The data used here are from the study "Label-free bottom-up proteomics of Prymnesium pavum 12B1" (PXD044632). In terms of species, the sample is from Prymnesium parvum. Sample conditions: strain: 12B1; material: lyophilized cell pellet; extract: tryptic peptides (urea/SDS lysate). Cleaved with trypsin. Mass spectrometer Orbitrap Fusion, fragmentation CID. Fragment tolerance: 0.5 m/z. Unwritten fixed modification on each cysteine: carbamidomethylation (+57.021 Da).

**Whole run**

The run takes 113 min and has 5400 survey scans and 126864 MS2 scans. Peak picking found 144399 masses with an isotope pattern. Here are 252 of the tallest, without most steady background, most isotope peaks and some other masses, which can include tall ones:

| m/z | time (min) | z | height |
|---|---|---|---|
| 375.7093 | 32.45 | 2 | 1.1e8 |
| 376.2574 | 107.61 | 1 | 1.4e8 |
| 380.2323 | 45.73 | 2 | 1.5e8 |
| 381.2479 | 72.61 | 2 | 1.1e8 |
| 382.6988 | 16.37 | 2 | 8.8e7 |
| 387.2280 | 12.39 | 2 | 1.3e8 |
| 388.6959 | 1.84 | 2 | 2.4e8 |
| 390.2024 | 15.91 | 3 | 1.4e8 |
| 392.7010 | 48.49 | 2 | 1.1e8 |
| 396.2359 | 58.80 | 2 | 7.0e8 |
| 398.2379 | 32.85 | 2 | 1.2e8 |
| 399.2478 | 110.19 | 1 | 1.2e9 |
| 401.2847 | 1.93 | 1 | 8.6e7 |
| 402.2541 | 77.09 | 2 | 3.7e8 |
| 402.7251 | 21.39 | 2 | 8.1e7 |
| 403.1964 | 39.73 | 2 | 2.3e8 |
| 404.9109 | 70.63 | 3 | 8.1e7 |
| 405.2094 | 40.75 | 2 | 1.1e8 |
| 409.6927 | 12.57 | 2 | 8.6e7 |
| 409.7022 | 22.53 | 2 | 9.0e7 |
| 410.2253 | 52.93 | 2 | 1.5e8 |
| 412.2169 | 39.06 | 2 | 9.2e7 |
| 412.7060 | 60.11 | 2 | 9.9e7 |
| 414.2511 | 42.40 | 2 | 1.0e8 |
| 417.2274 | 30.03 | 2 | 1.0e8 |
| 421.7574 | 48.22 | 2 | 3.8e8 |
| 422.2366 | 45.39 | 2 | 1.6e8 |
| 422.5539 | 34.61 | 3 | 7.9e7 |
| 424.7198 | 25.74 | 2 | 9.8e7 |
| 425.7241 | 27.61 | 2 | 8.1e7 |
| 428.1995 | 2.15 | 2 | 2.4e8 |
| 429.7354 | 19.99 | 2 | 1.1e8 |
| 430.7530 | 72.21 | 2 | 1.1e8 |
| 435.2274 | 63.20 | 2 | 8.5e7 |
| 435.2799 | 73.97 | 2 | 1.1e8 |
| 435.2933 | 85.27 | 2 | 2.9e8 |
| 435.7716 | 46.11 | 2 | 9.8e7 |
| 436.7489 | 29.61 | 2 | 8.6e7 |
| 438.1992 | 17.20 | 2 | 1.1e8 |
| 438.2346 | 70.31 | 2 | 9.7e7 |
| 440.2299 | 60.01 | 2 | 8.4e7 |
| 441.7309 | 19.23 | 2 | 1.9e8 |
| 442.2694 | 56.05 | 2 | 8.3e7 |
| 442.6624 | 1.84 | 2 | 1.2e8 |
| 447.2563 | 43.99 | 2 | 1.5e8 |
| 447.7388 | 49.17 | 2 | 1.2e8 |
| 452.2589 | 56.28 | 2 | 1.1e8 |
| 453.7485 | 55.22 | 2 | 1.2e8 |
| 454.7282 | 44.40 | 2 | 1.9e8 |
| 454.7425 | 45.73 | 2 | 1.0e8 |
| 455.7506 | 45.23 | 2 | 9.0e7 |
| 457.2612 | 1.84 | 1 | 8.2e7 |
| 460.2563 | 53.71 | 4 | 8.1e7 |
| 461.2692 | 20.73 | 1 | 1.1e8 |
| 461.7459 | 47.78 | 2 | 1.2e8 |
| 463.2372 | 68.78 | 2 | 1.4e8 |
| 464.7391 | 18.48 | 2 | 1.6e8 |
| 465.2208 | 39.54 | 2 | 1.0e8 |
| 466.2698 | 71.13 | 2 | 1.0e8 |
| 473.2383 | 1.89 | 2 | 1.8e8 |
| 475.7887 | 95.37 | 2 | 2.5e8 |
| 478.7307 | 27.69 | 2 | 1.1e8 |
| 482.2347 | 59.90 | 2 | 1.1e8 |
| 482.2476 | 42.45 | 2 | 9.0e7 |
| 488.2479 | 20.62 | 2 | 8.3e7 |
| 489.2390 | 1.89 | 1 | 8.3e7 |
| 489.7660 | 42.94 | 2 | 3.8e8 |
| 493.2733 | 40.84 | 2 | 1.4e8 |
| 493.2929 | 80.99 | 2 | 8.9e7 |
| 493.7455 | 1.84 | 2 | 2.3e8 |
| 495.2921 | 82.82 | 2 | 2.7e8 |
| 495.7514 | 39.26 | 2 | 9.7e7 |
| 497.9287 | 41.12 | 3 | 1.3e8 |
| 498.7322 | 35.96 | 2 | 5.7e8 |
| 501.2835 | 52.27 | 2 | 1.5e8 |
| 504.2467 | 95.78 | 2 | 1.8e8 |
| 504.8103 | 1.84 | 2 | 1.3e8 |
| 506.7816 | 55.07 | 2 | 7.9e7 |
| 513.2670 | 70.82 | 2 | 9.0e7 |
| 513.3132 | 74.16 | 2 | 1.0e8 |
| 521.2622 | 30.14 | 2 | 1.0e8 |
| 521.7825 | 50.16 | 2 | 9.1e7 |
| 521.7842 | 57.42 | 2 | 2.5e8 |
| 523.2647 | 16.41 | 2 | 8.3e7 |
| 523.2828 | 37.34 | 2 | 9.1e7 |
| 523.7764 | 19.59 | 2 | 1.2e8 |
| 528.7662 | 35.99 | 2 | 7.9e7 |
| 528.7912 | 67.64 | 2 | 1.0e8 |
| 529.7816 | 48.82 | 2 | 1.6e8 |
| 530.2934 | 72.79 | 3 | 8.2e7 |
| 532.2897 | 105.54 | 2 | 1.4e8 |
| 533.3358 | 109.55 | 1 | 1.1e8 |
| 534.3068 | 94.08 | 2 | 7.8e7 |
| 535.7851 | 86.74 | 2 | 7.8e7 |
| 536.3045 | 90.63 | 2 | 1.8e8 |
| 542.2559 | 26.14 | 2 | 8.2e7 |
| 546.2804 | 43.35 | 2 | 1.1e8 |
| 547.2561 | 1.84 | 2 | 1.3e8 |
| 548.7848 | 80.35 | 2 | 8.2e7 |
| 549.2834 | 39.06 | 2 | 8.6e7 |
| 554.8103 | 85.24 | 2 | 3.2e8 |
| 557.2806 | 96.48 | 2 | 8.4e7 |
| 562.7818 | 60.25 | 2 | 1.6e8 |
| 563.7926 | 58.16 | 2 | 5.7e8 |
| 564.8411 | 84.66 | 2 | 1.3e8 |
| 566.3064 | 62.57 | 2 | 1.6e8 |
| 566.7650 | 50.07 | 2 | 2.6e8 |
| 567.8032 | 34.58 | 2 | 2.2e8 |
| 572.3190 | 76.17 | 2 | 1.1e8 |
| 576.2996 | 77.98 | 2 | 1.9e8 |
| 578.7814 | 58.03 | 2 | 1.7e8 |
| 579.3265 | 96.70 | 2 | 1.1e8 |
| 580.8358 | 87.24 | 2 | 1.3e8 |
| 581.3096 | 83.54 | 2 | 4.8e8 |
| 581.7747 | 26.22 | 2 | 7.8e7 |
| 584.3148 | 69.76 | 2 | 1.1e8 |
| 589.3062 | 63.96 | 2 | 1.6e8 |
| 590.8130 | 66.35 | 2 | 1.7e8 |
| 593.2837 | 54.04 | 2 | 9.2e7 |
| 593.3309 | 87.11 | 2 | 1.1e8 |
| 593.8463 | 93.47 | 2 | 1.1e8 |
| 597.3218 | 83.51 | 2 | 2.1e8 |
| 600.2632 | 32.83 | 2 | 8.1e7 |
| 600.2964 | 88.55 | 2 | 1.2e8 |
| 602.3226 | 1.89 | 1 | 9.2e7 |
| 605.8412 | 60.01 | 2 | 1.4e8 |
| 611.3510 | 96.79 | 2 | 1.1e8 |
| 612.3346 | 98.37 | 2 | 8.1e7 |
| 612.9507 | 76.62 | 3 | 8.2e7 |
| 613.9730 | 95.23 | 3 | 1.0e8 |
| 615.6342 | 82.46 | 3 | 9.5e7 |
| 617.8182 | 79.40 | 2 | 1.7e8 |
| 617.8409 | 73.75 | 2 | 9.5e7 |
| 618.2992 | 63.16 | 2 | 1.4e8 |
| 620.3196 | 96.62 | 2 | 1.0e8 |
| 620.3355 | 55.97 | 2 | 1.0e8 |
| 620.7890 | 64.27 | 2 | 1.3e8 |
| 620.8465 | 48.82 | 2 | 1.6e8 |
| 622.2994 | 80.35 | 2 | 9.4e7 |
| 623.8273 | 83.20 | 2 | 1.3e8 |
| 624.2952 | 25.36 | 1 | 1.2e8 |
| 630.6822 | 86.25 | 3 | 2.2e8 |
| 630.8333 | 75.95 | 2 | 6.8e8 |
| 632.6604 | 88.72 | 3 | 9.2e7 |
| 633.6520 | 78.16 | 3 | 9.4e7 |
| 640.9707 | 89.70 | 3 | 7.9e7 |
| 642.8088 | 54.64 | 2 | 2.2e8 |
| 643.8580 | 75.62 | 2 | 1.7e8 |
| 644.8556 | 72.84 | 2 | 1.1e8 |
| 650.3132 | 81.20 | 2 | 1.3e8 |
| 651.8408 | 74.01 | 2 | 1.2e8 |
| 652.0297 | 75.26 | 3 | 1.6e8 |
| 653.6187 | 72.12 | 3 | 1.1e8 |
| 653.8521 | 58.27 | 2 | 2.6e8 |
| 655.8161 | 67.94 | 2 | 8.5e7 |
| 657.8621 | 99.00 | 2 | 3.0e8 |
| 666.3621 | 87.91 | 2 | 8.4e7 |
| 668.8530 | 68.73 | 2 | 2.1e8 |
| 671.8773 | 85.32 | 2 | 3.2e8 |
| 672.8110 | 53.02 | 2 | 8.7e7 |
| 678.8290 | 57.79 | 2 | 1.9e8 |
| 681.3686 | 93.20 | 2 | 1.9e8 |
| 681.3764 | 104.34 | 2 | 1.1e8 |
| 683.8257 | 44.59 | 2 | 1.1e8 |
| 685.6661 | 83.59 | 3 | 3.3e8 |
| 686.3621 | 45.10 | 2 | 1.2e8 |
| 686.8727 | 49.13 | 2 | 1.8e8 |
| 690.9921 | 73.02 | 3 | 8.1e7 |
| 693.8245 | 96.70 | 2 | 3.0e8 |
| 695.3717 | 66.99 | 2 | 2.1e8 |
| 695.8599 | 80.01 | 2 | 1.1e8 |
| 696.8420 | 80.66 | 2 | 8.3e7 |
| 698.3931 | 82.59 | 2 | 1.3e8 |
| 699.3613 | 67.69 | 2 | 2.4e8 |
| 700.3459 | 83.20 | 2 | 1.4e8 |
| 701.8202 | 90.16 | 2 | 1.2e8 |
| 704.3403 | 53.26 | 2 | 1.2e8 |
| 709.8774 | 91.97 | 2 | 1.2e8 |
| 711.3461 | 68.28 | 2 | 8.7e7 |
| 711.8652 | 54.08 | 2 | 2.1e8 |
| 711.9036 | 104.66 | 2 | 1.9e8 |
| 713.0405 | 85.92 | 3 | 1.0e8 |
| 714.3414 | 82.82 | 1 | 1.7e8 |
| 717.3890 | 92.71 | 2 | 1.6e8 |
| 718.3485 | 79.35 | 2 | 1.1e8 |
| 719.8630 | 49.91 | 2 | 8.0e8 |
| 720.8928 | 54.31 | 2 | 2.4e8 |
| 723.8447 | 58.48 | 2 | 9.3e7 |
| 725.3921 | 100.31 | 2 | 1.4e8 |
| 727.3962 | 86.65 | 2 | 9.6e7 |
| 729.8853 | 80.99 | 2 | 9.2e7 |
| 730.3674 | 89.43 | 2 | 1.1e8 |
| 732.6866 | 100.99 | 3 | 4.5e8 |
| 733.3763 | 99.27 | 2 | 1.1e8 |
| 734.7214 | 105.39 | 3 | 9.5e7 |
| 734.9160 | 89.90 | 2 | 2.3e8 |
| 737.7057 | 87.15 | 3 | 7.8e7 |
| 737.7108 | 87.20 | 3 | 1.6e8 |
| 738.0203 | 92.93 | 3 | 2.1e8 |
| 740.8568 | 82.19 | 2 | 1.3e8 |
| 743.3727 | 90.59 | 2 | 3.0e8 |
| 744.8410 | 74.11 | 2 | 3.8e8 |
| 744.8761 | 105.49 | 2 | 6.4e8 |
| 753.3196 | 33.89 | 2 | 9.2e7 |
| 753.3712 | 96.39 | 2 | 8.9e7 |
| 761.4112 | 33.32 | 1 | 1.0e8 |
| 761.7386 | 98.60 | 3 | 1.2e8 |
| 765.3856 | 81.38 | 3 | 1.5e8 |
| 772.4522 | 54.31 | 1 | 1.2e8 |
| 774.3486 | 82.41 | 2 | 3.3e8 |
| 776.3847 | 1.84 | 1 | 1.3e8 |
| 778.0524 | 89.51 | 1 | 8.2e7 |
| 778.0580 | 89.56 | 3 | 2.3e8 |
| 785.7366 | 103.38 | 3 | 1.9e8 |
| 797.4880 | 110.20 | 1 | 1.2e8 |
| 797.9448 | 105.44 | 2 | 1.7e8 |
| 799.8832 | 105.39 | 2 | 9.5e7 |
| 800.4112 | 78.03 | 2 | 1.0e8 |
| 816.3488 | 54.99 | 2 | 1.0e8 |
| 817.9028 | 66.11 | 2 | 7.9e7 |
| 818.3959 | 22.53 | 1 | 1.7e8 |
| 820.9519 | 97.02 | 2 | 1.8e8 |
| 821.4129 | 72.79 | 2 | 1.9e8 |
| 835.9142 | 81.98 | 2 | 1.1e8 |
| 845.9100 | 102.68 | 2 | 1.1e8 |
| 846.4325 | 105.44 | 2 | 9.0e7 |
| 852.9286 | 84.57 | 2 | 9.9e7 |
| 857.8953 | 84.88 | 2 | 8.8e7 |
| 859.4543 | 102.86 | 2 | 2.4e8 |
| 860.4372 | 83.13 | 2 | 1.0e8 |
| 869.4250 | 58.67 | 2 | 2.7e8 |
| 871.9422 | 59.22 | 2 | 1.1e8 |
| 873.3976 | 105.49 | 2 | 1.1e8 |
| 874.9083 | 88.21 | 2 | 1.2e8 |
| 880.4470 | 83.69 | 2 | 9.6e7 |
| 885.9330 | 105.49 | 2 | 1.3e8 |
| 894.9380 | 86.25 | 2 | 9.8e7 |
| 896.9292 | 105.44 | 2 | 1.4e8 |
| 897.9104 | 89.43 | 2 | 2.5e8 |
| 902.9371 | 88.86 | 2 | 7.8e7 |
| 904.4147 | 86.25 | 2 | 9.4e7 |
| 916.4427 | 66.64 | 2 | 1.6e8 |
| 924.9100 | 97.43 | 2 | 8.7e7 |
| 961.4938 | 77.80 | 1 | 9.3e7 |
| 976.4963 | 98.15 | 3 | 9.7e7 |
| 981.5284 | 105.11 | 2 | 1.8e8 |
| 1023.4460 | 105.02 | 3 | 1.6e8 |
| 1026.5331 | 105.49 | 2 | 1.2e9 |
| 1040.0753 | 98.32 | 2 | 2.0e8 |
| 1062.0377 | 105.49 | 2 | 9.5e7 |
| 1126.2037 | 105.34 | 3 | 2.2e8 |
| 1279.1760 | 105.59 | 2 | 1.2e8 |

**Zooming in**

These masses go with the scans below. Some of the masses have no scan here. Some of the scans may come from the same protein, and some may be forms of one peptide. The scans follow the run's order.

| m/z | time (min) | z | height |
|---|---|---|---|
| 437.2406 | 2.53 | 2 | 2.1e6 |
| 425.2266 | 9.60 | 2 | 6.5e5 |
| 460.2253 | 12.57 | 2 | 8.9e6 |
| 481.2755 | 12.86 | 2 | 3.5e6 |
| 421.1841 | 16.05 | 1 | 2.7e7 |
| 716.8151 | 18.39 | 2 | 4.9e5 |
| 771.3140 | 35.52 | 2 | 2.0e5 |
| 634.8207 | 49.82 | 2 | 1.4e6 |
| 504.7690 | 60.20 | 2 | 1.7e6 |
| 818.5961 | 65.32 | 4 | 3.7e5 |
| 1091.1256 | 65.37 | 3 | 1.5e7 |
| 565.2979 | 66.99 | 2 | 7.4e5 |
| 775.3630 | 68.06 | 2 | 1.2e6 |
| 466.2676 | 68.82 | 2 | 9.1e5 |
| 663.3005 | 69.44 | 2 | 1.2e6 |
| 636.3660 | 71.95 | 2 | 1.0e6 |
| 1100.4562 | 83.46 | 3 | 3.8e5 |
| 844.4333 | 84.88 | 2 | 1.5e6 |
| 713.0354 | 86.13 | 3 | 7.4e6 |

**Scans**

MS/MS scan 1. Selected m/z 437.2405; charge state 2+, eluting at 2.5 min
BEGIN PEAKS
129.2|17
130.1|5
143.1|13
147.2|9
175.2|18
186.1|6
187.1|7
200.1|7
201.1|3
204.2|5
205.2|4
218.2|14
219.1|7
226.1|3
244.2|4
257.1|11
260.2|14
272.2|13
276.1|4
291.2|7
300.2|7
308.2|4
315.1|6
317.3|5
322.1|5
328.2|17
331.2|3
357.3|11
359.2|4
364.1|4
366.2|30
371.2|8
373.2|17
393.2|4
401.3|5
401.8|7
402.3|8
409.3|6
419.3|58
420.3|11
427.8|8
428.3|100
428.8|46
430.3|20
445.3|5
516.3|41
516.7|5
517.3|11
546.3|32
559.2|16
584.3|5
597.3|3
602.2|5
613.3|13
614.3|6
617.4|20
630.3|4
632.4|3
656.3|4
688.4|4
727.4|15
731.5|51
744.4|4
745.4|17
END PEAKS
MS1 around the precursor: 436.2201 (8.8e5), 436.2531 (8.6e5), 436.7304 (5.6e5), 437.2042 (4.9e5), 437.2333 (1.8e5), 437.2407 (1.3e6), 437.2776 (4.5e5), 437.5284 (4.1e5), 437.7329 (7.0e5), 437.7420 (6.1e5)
Fragment matches:
147.2,y1 +K
218.2,y2 +A
317.3,y3 +V
445.3,y4 +Q
546.3,y5 +T
617.4,y6 +A
731.5,y7 +N
366.2,y7^2
143.1,b2 +AA
257.1,b3 +N
328.2,b4 +A
656.3,b7 +TQV
727.4,b8 +A
129.2,y1-H2O
200.1,y2-H2O
357.3,y7-H2O^2
428.3,prec-H2O^2
Likeliest peptide: AANATQVAK
Confidence in the match: secure, 99%
Next best: n/a
Protein: Small EDRK-rich factor-like N-terminal domain-containing protein (AB1Y20_018123, A0AB34JQ11)

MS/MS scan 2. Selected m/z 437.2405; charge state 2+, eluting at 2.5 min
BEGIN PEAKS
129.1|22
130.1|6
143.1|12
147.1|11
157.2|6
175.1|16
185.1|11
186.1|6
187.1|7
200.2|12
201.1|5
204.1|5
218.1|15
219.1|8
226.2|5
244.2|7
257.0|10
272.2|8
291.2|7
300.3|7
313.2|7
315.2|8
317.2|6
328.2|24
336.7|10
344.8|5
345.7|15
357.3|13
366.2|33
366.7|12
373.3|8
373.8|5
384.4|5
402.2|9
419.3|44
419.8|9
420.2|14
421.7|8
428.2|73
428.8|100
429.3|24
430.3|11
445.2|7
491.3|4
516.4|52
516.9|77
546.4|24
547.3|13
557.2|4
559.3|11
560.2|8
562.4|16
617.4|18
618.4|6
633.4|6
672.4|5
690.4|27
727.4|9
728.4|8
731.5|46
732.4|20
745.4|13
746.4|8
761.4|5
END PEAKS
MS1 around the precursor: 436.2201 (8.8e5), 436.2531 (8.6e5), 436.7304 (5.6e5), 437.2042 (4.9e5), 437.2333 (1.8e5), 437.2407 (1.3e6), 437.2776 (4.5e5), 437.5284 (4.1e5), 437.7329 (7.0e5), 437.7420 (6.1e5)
Same precursor as scan 1 and at about the same time. Shared peaks include that scan's b8, y1, y2, y3, y5, y6, y7 and y7^2.
Fragment matches:
147.1,y1 +K
218.1,y2 +A
317.2,y3 +V
546.4,y5 +TQ
617.4,y6 +A
731.5,y7 +N
366.2,y7^2
143.1,b2 +AA
257.0,b3 +N
328.2,b4 +A
557.2,b6 +TQ
727.4,b8 +VA
129.1,y1-H2O
200.2,y2-H2O
428.2,prec-H2O^2
618.4,y6+i
732.4,y7+i
Likeliest peptide: AANATQVAK
Confidence in the match: secure, 99%
Next best: n/a
Protein: Small EDRK-rich factor-like N-terminal domain-containing protein (AB1Y20_018123, A0AB34JQ11)

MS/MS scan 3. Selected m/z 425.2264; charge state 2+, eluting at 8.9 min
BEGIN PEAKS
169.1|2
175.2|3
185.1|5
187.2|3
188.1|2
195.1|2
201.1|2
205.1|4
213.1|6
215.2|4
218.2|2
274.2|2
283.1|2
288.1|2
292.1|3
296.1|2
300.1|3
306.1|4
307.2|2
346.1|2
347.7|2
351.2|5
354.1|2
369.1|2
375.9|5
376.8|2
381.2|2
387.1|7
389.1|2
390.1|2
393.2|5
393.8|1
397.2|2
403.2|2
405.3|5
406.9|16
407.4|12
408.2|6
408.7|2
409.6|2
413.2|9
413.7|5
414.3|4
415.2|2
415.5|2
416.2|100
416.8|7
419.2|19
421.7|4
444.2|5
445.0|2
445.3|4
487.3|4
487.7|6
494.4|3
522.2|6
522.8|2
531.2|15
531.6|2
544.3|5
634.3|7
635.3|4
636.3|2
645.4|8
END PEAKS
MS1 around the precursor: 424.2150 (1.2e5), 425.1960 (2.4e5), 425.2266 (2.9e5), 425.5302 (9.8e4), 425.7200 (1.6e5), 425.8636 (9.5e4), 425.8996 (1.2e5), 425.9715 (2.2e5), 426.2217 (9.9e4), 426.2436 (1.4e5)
Fragment matches:
346.1,y3 +QAK
544.3,y5 +VV
645.4,y6 +T
205.1,b2 +GM[Oxidation]
306.1,b3 +T
405.3,b4 +V
387.1,b4-H2O
416.2,prec-H2O^2
Likeliest peptide: GM[Oxidation]TVVQAK
Confidence in the match: probable, 95%
Next best: n/a
Protein: Uncharacterized protein (AB1Y20_017136, A0AB34IBT8)

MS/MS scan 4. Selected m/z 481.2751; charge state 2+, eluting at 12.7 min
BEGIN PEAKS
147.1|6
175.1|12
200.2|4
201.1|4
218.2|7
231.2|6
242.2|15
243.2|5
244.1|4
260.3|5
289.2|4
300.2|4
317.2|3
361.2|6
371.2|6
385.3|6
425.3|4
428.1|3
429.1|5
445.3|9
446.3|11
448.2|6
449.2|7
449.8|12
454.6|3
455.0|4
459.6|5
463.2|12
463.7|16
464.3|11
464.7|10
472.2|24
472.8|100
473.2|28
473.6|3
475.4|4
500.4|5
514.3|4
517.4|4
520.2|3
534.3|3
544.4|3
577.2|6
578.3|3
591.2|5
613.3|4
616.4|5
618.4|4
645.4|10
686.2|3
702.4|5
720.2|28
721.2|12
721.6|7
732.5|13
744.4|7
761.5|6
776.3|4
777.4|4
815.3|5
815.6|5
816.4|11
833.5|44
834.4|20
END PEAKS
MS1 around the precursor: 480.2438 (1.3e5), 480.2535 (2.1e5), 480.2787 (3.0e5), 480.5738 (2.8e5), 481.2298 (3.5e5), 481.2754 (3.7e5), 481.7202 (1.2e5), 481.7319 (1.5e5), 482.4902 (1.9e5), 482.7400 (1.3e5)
Compared with scan 3, the neutral mass is about 112.10 Da heavier. Shared peaks include scan 3's y5 and y6. Moved by the same mass: scan 3's b2 to 317.2 (b3 here), b4 to 517.4 (b5 here).
Fragment matches:
147.1,y1 +K
218.2,y2 +A
445.3,y4 +VQ
544.4,y5 +V
645.4,y6 +T
833.5,y8 +GM
317.2,b3 +KGM
517.4,b5 +TV
616.4,b6 +V
744.4,b7 +Q
200.2,y2-H2O
816.4,y8-NH3
300.2,b3-NH3
289.2,a3
472.8,prec-H2O^2
473.2,prec-NH3^2
834.4,y8+i
Likeliest peptide: KGMTVVQAK
Confidence in the match: secure, 99%
Next best: n/a
Protein: Uncharacterized protein (AB1Y20_017136, A0AB34IBT8)

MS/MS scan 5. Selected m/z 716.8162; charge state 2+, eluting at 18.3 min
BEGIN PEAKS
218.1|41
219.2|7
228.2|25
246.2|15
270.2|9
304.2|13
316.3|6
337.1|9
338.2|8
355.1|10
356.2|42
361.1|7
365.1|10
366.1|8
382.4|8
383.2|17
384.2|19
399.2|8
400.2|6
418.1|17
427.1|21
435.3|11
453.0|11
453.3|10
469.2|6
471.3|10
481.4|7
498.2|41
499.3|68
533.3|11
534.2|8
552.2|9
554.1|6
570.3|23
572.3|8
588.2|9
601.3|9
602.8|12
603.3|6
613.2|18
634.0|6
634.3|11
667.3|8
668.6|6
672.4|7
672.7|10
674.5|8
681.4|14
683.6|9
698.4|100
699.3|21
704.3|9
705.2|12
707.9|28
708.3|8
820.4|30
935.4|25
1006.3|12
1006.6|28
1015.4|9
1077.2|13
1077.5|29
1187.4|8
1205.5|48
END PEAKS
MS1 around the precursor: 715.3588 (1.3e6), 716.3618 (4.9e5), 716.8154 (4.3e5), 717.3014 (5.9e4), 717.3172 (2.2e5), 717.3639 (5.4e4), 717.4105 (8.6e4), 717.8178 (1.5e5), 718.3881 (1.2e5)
Fragment matches:
246.2,y2 +AR
361.1,y3 +D
418.1,y4 +G
533.3,y5 +D
634.3,y6 +T
705.2,y7 +A
820.4,y8 +D
935.4,y9 +D
1006.6,y10 +A
1077.5,y11 +A
1205.5,y12 +Q
603.3,y12^2
667.3,y13^2 +Q
228.2,b2 +VQ
356.2,b3 +Q
427.1,b4 +A
498.2,b5 +A
613.2,b6 +D
1015.4,b10
481.4,b5-NH3
399.2,a4
707.9,prec-H2O^2
Likeliest peptide: VQQAADDATDGDAR
Confidence in the match: secure, 99%
Next best: n/a
Protein: Uncharacterized protein (AB1Y20_023384, A0AB34JG88)

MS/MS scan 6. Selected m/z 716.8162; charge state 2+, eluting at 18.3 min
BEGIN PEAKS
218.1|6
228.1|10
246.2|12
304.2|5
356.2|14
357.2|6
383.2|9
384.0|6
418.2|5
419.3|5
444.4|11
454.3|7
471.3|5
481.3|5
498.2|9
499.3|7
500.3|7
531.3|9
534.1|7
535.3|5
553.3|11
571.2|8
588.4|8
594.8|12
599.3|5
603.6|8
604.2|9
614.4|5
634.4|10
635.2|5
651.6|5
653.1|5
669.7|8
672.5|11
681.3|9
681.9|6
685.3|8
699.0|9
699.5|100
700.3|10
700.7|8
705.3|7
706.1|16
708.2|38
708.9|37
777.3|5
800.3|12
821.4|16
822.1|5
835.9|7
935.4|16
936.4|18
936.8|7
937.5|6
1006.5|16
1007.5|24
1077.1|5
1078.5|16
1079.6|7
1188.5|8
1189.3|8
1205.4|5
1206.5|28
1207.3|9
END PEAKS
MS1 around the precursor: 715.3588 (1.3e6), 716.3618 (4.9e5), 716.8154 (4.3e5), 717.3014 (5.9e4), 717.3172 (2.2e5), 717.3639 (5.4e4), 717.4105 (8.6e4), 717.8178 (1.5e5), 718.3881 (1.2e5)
The same precursor as scan 5 and at about the same time. Recurring here: scan 5's b3, b5, y2, y4, y6, y7, y9 and y10.
Fragment matches:
246.2,y2 +AR
418.2,y4 +GD
634.4,y6 +TD
705.3,y7 +A
935.4,y9 +DD
1006.5,y10 +A
228.1,b2 +VQ
356.2,b3 +Q
498.2,b5 +AA
1188.5,y12-NH3
481.3,b5-NH3
708.2,prec-H2O^2
Likeliest peptide: VQQAADDATDGDAR
Confidence in the match: secure, 99%
Next best: n/a
Protein: Uncharacterized protein (AB1Y20_023384, A0AB34JG88)

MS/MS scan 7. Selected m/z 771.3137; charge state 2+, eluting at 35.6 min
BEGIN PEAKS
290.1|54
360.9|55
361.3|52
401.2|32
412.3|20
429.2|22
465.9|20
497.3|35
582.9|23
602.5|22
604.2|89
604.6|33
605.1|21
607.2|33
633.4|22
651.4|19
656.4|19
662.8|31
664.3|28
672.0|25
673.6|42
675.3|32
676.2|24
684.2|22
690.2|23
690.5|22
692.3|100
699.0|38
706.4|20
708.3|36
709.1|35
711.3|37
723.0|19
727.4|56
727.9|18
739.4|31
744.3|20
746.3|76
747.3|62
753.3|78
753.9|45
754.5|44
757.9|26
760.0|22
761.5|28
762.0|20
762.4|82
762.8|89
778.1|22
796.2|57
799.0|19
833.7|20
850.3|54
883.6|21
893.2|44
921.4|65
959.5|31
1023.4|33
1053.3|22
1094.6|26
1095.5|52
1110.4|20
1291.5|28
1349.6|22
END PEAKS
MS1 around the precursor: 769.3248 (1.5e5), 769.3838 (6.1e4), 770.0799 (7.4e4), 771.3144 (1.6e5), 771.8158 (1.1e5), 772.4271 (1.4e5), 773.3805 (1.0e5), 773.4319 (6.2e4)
Fragment matches:
360.9,y3 +GER
604.2,y5 +DQ
675.3,y6 +A
746.3,y7 +A
893.2,y8 +F
1094.6,y10 +SN
692.3,y12^2 +EC
727.9,y13^2 +A
796.2,b7
1053.3,b10 +AAD
1349.6,b13-H2O
762.4,prec-H2O^2
Likeliest peptide: SAECSNFAADQGER
Confidence in the match: secure, 99%
Next best: n/a
Protein: Uncharacterized protein (AB1Y20_017136, A0AB34IBT8)

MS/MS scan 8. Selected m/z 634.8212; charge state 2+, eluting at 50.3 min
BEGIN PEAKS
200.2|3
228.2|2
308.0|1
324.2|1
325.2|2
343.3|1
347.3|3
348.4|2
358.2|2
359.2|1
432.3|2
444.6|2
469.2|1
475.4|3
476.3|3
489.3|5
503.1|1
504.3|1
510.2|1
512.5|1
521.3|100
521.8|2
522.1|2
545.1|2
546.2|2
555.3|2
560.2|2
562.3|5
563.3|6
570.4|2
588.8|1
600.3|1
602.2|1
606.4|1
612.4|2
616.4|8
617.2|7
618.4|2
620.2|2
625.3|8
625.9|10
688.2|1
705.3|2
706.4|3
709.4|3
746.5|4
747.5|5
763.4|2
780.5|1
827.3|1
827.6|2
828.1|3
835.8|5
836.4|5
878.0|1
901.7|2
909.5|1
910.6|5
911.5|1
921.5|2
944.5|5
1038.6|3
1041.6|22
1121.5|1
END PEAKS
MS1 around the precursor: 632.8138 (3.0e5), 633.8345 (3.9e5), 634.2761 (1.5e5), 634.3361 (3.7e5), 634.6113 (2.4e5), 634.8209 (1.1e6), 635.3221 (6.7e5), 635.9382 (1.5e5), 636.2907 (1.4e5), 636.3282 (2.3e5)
Fragment matches: no ion series assigned
Likeliest peptide: unknown

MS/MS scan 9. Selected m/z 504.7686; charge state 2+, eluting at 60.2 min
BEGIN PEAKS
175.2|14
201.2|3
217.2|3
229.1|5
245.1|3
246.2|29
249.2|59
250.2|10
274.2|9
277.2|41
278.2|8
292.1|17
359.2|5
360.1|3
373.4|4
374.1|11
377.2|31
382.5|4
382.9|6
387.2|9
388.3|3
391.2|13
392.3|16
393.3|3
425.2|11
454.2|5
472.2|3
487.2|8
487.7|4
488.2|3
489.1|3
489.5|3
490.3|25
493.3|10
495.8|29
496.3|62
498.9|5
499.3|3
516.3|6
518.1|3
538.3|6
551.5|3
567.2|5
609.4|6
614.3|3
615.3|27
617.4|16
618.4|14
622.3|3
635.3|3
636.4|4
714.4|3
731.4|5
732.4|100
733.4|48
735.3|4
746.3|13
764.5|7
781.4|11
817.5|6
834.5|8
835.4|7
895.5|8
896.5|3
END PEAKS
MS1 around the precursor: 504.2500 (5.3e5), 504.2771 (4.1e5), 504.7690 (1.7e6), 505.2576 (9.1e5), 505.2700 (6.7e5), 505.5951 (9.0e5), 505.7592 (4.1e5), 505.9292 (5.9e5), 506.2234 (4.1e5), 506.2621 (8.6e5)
Fragment matches:
175.2,y1 +R
274.2,y2 +V
387.2,y3 +L
516.3,y4 +E
617.4,y5 +T
732.4,y6 +D
895.5,y7 +Y
277.2,b2 +LY
392.3,b3 +D
493.3,b4 +T
622.3,b5 +E
834.5,b7 +LV
499.3,y4-NH3
714.4,y6-H2O
374.1,b3-H2O
249.2,a2
496.3,prec-H2O^2
388.3,y3+i
393.3,b3+i
733.4,y6+i
896.5,y7+i
Likeliest peptide: LYDTELVR
Confidence in the match: secure, 99%
Next best: n/a
Protein: CCHC-type domain-containing protein (AB1Y20_019747, A0AB34JVH9)

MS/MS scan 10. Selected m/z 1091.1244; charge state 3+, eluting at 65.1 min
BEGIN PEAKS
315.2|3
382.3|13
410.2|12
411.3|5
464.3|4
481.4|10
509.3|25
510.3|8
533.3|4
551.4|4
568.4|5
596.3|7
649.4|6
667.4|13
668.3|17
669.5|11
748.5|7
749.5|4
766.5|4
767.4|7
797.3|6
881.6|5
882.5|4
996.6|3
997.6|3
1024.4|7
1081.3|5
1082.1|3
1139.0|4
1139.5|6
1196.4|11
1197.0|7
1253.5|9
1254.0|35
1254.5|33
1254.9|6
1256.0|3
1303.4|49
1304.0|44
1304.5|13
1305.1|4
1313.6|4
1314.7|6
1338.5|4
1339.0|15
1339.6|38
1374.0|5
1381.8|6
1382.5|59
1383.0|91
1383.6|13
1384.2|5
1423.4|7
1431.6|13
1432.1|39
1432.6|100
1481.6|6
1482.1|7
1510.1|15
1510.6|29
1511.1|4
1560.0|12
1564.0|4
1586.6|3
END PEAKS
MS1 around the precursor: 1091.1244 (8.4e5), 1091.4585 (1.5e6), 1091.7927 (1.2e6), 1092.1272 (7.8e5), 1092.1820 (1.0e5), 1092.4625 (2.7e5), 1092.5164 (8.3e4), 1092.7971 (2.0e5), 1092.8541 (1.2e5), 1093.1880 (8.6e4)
Fragment matches:
315.2,y3 +PAK
668.3,y6 +PQK
797.3,y7 +E
1313.6,y11
1196.4,y20^2
1254.0,y21^2 +D
1303.4,y22^2 +V
1339.0,y23^2 +A
1382.5,y24^2 +S
1432.1,y25^2 +V
1510.1,y27^2 +GV
410.2,b5
509.3,b6 +V
596.3,b7 +S
667.4,b8 +A
766.5,b9 +V
881.6,b10 +D
996.6,b11 +D
649.4,b8-H2O
748.5,b9-H2O
382.3,a5
481.4,a6
568.4,a7
510.3,b6+i
749.5,b9-H2O+i
Likeliest peptide: GPVGVVSAVDDDDDEDEEDEEEEEPQKPAK
Confidence in the match: probable, 90%
Next best: n/a
Protein: Uncharacterized protein (AB1Y20_017136, A0AB34IBT8)

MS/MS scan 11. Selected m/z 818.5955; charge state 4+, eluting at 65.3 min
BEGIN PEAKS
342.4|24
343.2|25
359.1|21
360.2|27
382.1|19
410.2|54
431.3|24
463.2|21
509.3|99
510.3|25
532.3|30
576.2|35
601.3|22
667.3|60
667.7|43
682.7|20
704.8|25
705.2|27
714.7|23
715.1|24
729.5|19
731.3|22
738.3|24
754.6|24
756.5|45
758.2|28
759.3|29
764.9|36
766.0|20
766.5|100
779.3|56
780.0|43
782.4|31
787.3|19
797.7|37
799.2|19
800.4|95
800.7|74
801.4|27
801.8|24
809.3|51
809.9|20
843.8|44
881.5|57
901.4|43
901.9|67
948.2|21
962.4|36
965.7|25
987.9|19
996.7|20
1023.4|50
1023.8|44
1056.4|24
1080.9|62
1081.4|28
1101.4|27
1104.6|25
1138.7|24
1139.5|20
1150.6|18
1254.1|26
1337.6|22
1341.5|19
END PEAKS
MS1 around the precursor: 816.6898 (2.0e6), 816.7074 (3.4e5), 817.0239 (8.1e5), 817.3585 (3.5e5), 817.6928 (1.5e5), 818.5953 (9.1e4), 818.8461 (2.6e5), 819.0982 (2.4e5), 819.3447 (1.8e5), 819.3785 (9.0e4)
The same neutral mass as scan 10, in a different charge state and at about the same time. Shared peaks include scan 10's b5, b6, b8, b9 and b10.
Fragment matches:
901.4,y15^2
1023.4,y17^2 +DE
682.7,y17^3
1080.9,y18^2 +D
1138.7,y19^2 +D
987.9,y26^3
410.2,b5
509.3,b6 +V
667.3,b8 +SA
766.5,b9 +V
881.5,b10 +D
1341.5,b14
715.1,y12^2 or y18-H2O^3
797.7,y7 or y20^3
510.3,b6+i
Likeliest peptide: GPVGVVSAVDDDDDEDEEDEEEEEPQKPAK
Confidence in the match: secure, 99%
Next best: n/a
Protein: Uncharacterized protein (AB1Y20_017136, A0AB34IBT8)

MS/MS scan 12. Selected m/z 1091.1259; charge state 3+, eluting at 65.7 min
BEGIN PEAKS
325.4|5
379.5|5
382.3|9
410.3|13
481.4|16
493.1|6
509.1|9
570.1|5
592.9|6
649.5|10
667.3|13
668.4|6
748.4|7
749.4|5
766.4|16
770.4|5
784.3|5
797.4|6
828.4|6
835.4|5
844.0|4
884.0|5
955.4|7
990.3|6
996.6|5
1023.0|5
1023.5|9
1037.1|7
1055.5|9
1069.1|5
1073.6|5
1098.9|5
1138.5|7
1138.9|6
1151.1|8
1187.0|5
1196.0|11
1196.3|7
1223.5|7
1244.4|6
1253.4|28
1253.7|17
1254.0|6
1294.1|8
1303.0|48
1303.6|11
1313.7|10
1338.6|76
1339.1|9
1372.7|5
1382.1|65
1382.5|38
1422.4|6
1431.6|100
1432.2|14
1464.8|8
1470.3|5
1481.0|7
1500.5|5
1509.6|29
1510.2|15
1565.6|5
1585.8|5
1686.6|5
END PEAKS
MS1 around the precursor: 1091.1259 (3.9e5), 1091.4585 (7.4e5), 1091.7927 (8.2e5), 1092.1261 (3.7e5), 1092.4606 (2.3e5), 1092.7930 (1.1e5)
Same neutral mass as scan 11, at another charge and at about the same time. The peaks in common include scan 11's b5, b8, b9, y17^2 and y19^2.
Fragment matches:
797.4,y7
1055.5,y9 +EE
592.9,y10^2 +E
1313.7,y11 +E
844.0,y14^2 +EED
1023.5,y17^2 +DED
1138.5,y19^2 +DD
1196.0,y20^2 +D
1253.4,y21^2 +D
1338.6,y23^2 +AV
1382.1,y24^2 +S
1431.6,y25^2 +V
1481.0,y26^2 +V
1509.6,y27^2 +G
410.3,b5
667.3,b8 +VSA
766.4,b9 +V
996.6,b11 +DD
1585.8,b16
1187.0,y20-H2O^2
1244.4,y21-H2O^2
748.4,b9-H2O
784.3,b16-H2O^2
382.3,a5
1303.0,y22^2 or b24^2
Likeliest peptide: GPVGVVSAVDDDDDEDEEDEEEEEPQKPAK
Confidence in the match: secure, 99%
Next best: n/a
Protein: Uncharacterized protein (AB1Y20_017136, A0AB34IBT8)

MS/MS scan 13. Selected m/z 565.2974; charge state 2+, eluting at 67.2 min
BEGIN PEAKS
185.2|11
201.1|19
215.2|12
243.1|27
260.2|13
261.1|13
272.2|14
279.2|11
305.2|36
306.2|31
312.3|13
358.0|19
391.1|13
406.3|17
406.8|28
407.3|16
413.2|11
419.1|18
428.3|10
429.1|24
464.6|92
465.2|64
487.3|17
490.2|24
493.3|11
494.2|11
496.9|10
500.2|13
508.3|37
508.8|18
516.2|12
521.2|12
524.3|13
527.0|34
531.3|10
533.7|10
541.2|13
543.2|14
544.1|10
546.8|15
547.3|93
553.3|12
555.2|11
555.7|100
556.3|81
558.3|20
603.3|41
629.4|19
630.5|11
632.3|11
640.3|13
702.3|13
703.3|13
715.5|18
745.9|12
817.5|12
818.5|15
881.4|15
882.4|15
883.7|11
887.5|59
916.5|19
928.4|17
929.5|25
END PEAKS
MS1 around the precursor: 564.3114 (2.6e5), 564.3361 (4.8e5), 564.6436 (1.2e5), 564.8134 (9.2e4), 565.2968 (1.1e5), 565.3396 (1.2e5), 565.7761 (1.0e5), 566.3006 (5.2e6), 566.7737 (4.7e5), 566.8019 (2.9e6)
Fragment matches:
490.2,y4
603.3,y5 +L
702.3,y6 +V
887.5,y9 +GGA
508.8,y10^2 +E
243.1,b2 +IE
428.3,b5 +GGA
640.3,b7 +VL
215.2,a2
272.2,a3
556.3,prec-H2O^2
Likeliest peptide: IEGGAVLPDMK
Confidence in the match: secure, 98%
Next best: n/a
Protein: CCHC-type domain-containing protein (AB1Y20_019747, A0AB34JVH9)

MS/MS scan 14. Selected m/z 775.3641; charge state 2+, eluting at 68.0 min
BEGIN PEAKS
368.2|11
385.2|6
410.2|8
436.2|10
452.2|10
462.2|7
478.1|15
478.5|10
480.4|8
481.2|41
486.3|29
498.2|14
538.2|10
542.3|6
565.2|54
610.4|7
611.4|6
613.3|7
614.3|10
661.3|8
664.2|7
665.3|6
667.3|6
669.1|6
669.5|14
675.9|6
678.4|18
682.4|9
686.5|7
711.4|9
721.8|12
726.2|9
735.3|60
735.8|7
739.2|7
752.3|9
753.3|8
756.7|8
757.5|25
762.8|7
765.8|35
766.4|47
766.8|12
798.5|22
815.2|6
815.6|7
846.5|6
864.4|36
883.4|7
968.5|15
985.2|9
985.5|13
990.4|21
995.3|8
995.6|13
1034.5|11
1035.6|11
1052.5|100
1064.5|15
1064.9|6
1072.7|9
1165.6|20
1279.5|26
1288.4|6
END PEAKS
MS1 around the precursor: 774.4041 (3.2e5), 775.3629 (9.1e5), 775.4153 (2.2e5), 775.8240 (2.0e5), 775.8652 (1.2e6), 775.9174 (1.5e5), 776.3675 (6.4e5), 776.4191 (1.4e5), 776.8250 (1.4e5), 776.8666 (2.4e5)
Fragment matches:
478.1,y4
565.2,y5 +S
678.4,y6 +L
735.3,y7 +G
864.4,y8 +E
1052.5,y10 +GM
1165.6,y11 +L
1279.5,y12 +N
675.9,y13^2 +A
711.4,y14^2 +A
385.2,b5
686.5,b8 +LGM
815.2,b9 +E
985.5,b11 +GL
1288.4,b14 +SDT
661.3,y6-NH3
846.5,y8-H2O
1034.5,y10-H2O
368.2,b5-NH3
480.4,b6-H2O
481.2,b6-NH3
538.2,b7-NH3
968.5,b11-NH3
498.2,b6 or y9^2
766.4,prec-H2O^2
Likeliest peptide: GAAANLGMEGLSDTSR
Confidence in the match: secure, 99%
Next best: n/a
Protein: HPt domain-containing protein (AB1Y20_005382, A0AB34J374)

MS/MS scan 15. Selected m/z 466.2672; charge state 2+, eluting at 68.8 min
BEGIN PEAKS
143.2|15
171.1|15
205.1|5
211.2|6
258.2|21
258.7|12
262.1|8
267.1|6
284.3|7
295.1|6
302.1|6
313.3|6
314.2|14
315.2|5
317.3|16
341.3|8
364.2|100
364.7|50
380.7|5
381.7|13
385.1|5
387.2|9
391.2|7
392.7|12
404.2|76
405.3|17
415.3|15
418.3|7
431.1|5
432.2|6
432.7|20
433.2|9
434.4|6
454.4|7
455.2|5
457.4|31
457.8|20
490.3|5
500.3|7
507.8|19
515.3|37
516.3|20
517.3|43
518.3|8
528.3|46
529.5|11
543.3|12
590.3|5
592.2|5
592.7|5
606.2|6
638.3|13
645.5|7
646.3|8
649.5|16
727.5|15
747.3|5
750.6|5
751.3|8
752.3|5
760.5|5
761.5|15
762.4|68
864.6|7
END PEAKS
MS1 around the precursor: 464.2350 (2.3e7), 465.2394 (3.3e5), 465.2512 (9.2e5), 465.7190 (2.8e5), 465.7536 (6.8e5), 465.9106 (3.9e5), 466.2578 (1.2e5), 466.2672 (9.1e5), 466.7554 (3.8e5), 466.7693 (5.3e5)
Fragment matches:
317.3,y3 +AAR
404.2,y4 +S
517.3,y5 +L
727.5,y7 +PL
364.2,y7^2
392.7,y8^2 +G
205.1,b2 +FG
302.1,b3 +P
415.3,b4 +L
528.3,b5 +L
387.2,y4-NH3
457.4,prec-H2O^2
405.3,y4+i
518.3,y5+i
Likeliest peptide: FGPLLSAAR
Confidence in the match: probable, 95%
Next best: n/a
Protein: Bromo domain-containing protein (AB1Y20_006605, A0AB34J0A4)

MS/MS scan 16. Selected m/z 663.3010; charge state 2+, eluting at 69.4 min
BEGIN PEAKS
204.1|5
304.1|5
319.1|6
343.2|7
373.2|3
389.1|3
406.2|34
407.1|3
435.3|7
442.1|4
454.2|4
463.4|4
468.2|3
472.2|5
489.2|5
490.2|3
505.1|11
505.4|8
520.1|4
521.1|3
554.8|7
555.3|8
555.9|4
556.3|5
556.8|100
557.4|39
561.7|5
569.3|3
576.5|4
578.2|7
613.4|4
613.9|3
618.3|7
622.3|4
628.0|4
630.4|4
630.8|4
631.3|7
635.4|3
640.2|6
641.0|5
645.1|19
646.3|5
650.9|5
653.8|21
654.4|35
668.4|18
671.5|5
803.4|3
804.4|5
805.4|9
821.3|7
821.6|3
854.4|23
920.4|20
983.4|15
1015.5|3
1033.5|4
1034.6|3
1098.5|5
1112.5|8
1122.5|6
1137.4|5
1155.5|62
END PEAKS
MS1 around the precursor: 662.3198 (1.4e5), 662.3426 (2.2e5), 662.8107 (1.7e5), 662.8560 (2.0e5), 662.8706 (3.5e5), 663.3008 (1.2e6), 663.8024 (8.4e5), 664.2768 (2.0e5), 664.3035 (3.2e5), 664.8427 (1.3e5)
Fragment matches:
204.1,y2 +GK
319.1,y3 +D
406.2,y4 +S
505.1,y5 +V
668.4,y6 +Y
854.4,y7 +W
983.4,y8 +E
1098.5,y9 +D
1155.5,y10 +G
343.2,b4
472.2,b5 +E
821.3,b7 +WY
920.4,b8 +V
1122.5,b10 +SD
389.1,y4-NH3
1137.4,y10-H2O
454.2,b5-H2O
640.2,b6-H2O
803.4,b7-H2O
654.4,prec-H2O^2
407.1,y4+i
Likeliest peptide: AVGDEWYVSDGK
Confidence in the match: secure, 99%
Next best: n/a
Protein: CCHC-type domain-containing protein (AB1Y20_019747, A0AB34JVH9)

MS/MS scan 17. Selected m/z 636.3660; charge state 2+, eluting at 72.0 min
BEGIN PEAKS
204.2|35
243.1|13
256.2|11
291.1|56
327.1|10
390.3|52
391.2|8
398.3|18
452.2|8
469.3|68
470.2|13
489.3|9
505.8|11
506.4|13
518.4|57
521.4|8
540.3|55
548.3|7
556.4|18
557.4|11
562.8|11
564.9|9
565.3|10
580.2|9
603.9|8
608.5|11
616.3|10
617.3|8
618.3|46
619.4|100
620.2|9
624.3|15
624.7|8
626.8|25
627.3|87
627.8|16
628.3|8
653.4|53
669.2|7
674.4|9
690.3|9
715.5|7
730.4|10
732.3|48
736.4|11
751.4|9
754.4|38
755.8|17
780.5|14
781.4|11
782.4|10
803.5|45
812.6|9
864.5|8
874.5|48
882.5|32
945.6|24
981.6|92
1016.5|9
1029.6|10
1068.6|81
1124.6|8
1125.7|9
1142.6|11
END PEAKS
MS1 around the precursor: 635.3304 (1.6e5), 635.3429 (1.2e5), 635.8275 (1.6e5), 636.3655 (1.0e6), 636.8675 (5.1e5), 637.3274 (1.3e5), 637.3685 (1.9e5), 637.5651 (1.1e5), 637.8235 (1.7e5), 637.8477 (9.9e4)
Fragment matches:
204.2,y2 +GK
291.1,y3 +S
390.3,y4 +V
518.4,y5 +Q
619.4,y6 +T
732.3,y7 +L
803.5,y8 +A
874.5,y9 +A
945.6,y10 +A
1016.5,y11 +A
565.3,y12^2 +L
256.2,b3 +AAL
327.1,b4 +A
398.3,b5 +A
469.3,b6 +A
540.3,b7 +A
653.4,b8 +L
754.4,b9 +T
882.5,b10 +Q
981.6,b11 +V
1068.6,b12 +S
1125.7,b13 +G
715.5,y7-NH3
452.2,b6-NH3
736.4,b9-H2O
864.5,b10-H2O
627.3,prec-H2O^2
391.2,y4+i
470.2,b6+i
620.2,y6+i
Likeliest peptide: AALAAAALTQVSGK
Confidence in the match: secure, 99%
Next best: n/a
Protein: Small EDRK-rich factor-like N-terminal domain-containing protein (AB1Y20_018123, A0AB34JQ11)

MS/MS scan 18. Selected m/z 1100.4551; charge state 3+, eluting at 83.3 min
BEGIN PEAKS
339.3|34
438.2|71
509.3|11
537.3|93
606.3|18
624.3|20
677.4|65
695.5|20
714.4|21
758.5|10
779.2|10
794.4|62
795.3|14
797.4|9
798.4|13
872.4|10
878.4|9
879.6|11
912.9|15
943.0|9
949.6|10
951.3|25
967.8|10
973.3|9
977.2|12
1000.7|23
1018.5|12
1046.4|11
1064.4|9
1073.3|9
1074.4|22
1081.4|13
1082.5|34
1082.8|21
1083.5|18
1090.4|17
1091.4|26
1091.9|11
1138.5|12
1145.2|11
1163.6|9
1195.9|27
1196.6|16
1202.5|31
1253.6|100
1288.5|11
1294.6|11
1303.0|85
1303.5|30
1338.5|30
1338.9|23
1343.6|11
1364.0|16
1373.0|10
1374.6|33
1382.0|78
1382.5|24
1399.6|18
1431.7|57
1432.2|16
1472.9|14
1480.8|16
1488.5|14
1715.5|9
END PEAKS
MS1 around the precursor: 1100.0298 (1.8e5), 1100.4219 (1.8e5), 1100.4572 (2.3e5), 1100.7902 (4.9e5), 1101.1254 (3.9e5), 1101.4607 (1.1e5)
Fragment matches:
797.4,y7
1081.4,y18^2
1138.5,y19^2 +D
1195.9,y20^2 +D
1253.6,y21^2 +D
1303.0,y22^2 +V
1338.5,y23^2 +A
1382.0,y24^2 +S
1431.7,y25^2 +V
339.3,b4
438.2,b5 +V
537.3,b6 +V
624.3,b7 +S
695.5,b8 +A
794.4,b9 +V
1373.0,y24-H2O^2
606.3,b7-H2O
677.4,b8-H2O
798.4,b16-H2O^2
509.3,a6
795.3,b9+i
Likeliest peptide: [Formyl]-GPVGVVSAVDDDDDEDEEDEEEEEPQKPAK
Confidence in the match: uncertain, 40%
Next best: n/a
Protein: Uncharacterized protein (AB1Y20_017136, A0AB34IBT8), if the peptide is right

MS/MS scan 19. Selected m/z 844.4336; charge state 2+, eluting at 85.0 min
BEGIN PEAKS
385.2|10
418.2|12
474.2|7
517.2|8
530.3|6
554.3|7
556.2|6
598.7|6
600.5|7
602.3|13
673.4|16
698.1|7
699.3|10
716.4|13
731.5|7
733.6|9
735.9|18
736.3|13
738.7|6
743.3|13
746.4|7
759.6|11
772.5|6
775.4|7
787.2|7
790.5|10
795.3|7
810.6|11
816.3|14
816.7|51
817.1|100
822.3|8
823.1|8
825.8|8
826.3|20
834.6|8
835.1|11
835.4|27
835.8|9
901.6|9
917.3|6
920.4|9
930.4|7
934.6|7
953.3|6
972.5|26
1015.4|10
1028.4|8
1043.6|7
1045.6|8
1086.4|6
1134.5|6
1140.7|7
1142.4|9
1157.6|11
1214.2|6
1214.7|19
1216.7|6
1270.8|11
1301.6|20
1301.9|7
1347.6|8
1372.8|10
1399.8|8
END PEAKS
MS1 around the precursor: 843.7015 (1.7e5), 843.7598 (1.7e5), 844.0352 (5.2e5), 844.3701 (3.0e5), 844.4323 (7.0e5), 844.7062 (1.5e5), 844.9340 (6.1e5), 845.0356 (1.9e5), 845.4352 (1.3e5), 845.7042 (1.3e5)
Fragment matches:
418.2,y4
602.3,y6 +AL
673.4,y7 +A
772.5,y8 +V
901.6,y9 +E
972.5,y10 +A
1043.6,y11 +A
1214.7,y13 +GN
1301.6,y14 +S
1372.8,y15 +A
474.2,b5
716.4,b8 +GNA
1015.4,b11 +AEV
1086.4,b12 +A
1270.8,b14 +AL
1399.8,b15 +E
699.3,b8-NH3
1157.6,y12 or b13
835.4,prec-H2O^2
Likeliest peptide: AMIASGNAAEVAALEAAK
Confidence in the match: secure, 99%
Next best: n/a
Protein: Small EDRK-rich factor-like N-terminal domain-containing protein (AB1Y20_018123, A0AB34JQ11)

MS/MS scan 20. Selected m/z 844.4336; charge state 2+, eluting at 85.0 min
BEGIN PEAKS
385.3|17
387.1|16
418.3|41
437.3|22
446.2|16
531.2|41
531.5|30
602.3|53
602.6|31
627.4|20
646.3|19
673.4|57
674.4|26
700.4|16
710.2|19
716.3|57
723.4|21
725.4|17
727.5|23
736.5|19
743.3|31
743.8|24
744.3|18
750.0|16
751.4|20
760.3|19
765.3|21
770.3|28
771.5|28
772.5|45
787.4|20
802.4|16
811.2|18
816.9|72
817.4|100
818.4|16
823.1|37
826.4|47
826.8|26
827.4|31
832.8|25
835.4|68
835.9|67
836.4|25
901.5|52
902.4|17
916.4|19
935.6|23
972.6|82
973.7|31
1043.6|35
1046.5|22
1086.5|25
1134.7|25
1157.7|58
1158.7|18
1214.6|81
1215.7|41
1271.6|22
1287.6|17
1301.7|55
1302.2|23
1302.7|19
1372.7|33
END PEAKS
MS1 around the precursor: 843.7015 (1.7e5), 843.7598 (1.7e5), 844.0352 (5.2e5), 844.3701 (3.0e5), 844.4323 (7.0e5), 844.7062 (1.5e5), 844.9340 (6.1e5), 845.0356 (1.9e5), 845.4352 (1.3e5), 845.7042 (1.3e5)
The same precursor as scan 19 and at about the same time. The peaks in common include that scan's y7, y8, y9, y10, y11, y13, y14 and y15.
Fragment matches:
418.3,y4
602.3,y6 +AL
673.4,y7 +A
772.5,y8 +V
901.5,y9 +E
972.6,y10 +A
1043.6,y11 +A
1157.7,y12 +N
1214.6,y13 +G
1301.7,y14 +S
1372.7,y15 +A
743.3,y16^2 +I
387.1,b4
716.3,b8
787.4,b9 +A
916.4,b10 +E
1086.5,b12 +VA
627.4,b7-H2O
770.3,b9-NH3
446.2,a5
531.2,b6 or y5
835.4,prec-H2O^2
674.4,y7+i
902.4,y9+i
973.7,y10+i
1158.7,y12+i
1215.7,y13+i
Likeliest peptide: AMIASGNAAEVAALEAAK
Confidence in the match: secure, 99%
Next best: n/a
Protein: Small EDRK-rich factor-like N-terminal domain-containing protein (AB1Y20_018123, A0AB34JQ11)

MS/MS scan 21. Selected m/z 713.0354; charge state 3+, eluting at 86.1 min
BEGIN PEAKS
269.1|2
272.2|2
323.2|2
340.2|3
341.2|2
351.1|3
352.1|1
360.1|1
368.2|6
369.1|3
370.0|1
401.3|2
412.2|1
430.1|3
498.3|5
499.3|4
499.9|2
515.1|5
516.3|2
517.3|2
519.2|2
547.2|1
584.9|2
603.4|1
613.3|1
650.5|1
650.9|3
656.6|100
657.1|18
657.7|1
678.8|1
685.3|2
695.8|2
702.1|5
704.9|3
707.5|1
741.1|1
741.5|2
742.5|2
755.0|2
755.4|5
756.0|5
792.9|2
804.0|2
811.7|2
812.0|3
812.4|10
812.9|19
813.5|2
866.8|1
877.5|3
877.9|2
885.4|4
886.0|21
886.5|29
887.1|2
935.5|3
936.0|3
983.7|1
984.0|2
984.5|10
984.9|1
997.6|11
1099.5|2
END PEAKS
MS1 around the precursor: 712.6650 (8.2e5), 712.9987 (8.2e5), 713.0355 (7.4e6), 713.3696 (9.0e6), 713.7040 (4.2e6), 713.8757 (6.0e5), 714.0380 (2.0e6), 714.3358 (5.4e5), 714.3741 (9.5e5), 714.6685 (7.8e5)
Fragment matches: no ion series assigned
Likeliest peptide: unidentified

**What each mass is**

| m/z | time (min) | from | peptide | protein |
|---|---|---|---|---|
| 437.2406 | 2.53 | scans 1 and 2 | AANATQVAK | Small EDRK-rich factor-like N-terminal domain-containing protein (A0AB34JQ11) |
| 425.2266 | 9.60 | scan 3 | GM[Oxidation]TVVQAK | Uncharacterized protein (A0AB34IBT8) |
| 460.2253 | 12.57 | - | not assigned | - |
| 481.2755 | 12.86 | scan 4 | KGMTVVQAK | Uncharacterized protein (A0AB34IBT8) |
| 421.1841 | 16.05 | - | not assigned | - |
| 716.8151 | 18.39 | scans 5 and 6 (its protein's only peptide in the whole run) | VQQAADDATDGDAR | Uncharacterized protein (A0AB34JG88) (rests on one peptide) |
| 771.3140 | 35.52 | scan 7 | SAECSNFAADQGER | Uncharacterized protein (A0AB34IBT8) |
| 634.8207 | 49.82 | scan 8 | not assigned | - |
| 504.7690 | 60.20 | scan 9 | LYDTELVR | CCHC-type domain-containing protein (A0AB34JVH9) |
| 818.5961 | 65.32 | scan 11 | GPVGVVSAVDDDDDEDEEDEEEEEPQKPAK | Uncharacterized protein (A0AB34IBT8) |
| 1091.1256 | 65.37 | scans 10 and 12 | GPVGVVSAVDDDDDEDEEDEEEEEPQKPAK | Uncharacterized protein (A0AB34IBT8) |
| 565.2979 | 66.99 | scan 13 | IEGGAVLPDMK | CCHC-type domain-containing protein (A0AB34JVH9) |
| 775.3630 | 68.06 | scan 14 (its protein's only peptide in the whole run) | GAAANLGMEGLSDTSR | HPt domain-containing protein (A0AB34J374) (rests on one peptide) |
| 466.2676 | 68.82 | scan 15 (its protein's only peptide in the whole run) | FGPLLSAAR | Bromo domain-containing protein (A0AB34J0A4) (rests on one peptide) |
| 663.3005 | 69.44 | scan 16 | AVGDEWYVSDGK | CCHC-type domain-containing protein (A0AB34JVH9) |
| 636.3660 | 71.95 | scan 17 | AALAAAALTQVSGK | Small EDRK-rich factor-like N-terminal domain-containing protein (A0AB34JQ11) |
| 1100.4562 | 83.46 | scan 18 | [Formyl]-GPVGVVSAVDDDDDEDEEDEEEEEPQKPAK (only a guess) | Uncharacterized protein (A0AB34IBT8), if the peptide is right |
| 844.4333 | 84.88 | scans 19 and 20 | AMIASGNAAEVAALEAAK | Small EDRK-rich factor-like N-terminal domain-containing protein (A0AB34JQ11) |
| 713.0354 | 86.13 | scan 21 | not assigned | - |

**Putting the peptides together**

- Scans 1, 2, 17, 19 and 20: 3 peptides of Small EDRK-rich factor-like N-terminal domain-containing protein (AB1Y20_018123, A0AB34JQ11). These scans cover residues 54-71, 82-90 and 132-145 of its 268 residues.
- Scans 3, 4, 7, 10, 11 and 12: 4 peptides of Uncharacterized protein (AB1Y20_017136, A0AB34IBT8). These scans cover residues 366-379, 668-676 and 688-717 of its 720 residues. Scan 18 may belong here too.
- Scans 9, 13 and 16: 3 peptides of CCHC-type domain-containing protein (AB1Y20_019747, A0AB34JVH9). These scans cover residues 136-143, 178-189 and 201-211 of its 243 residues.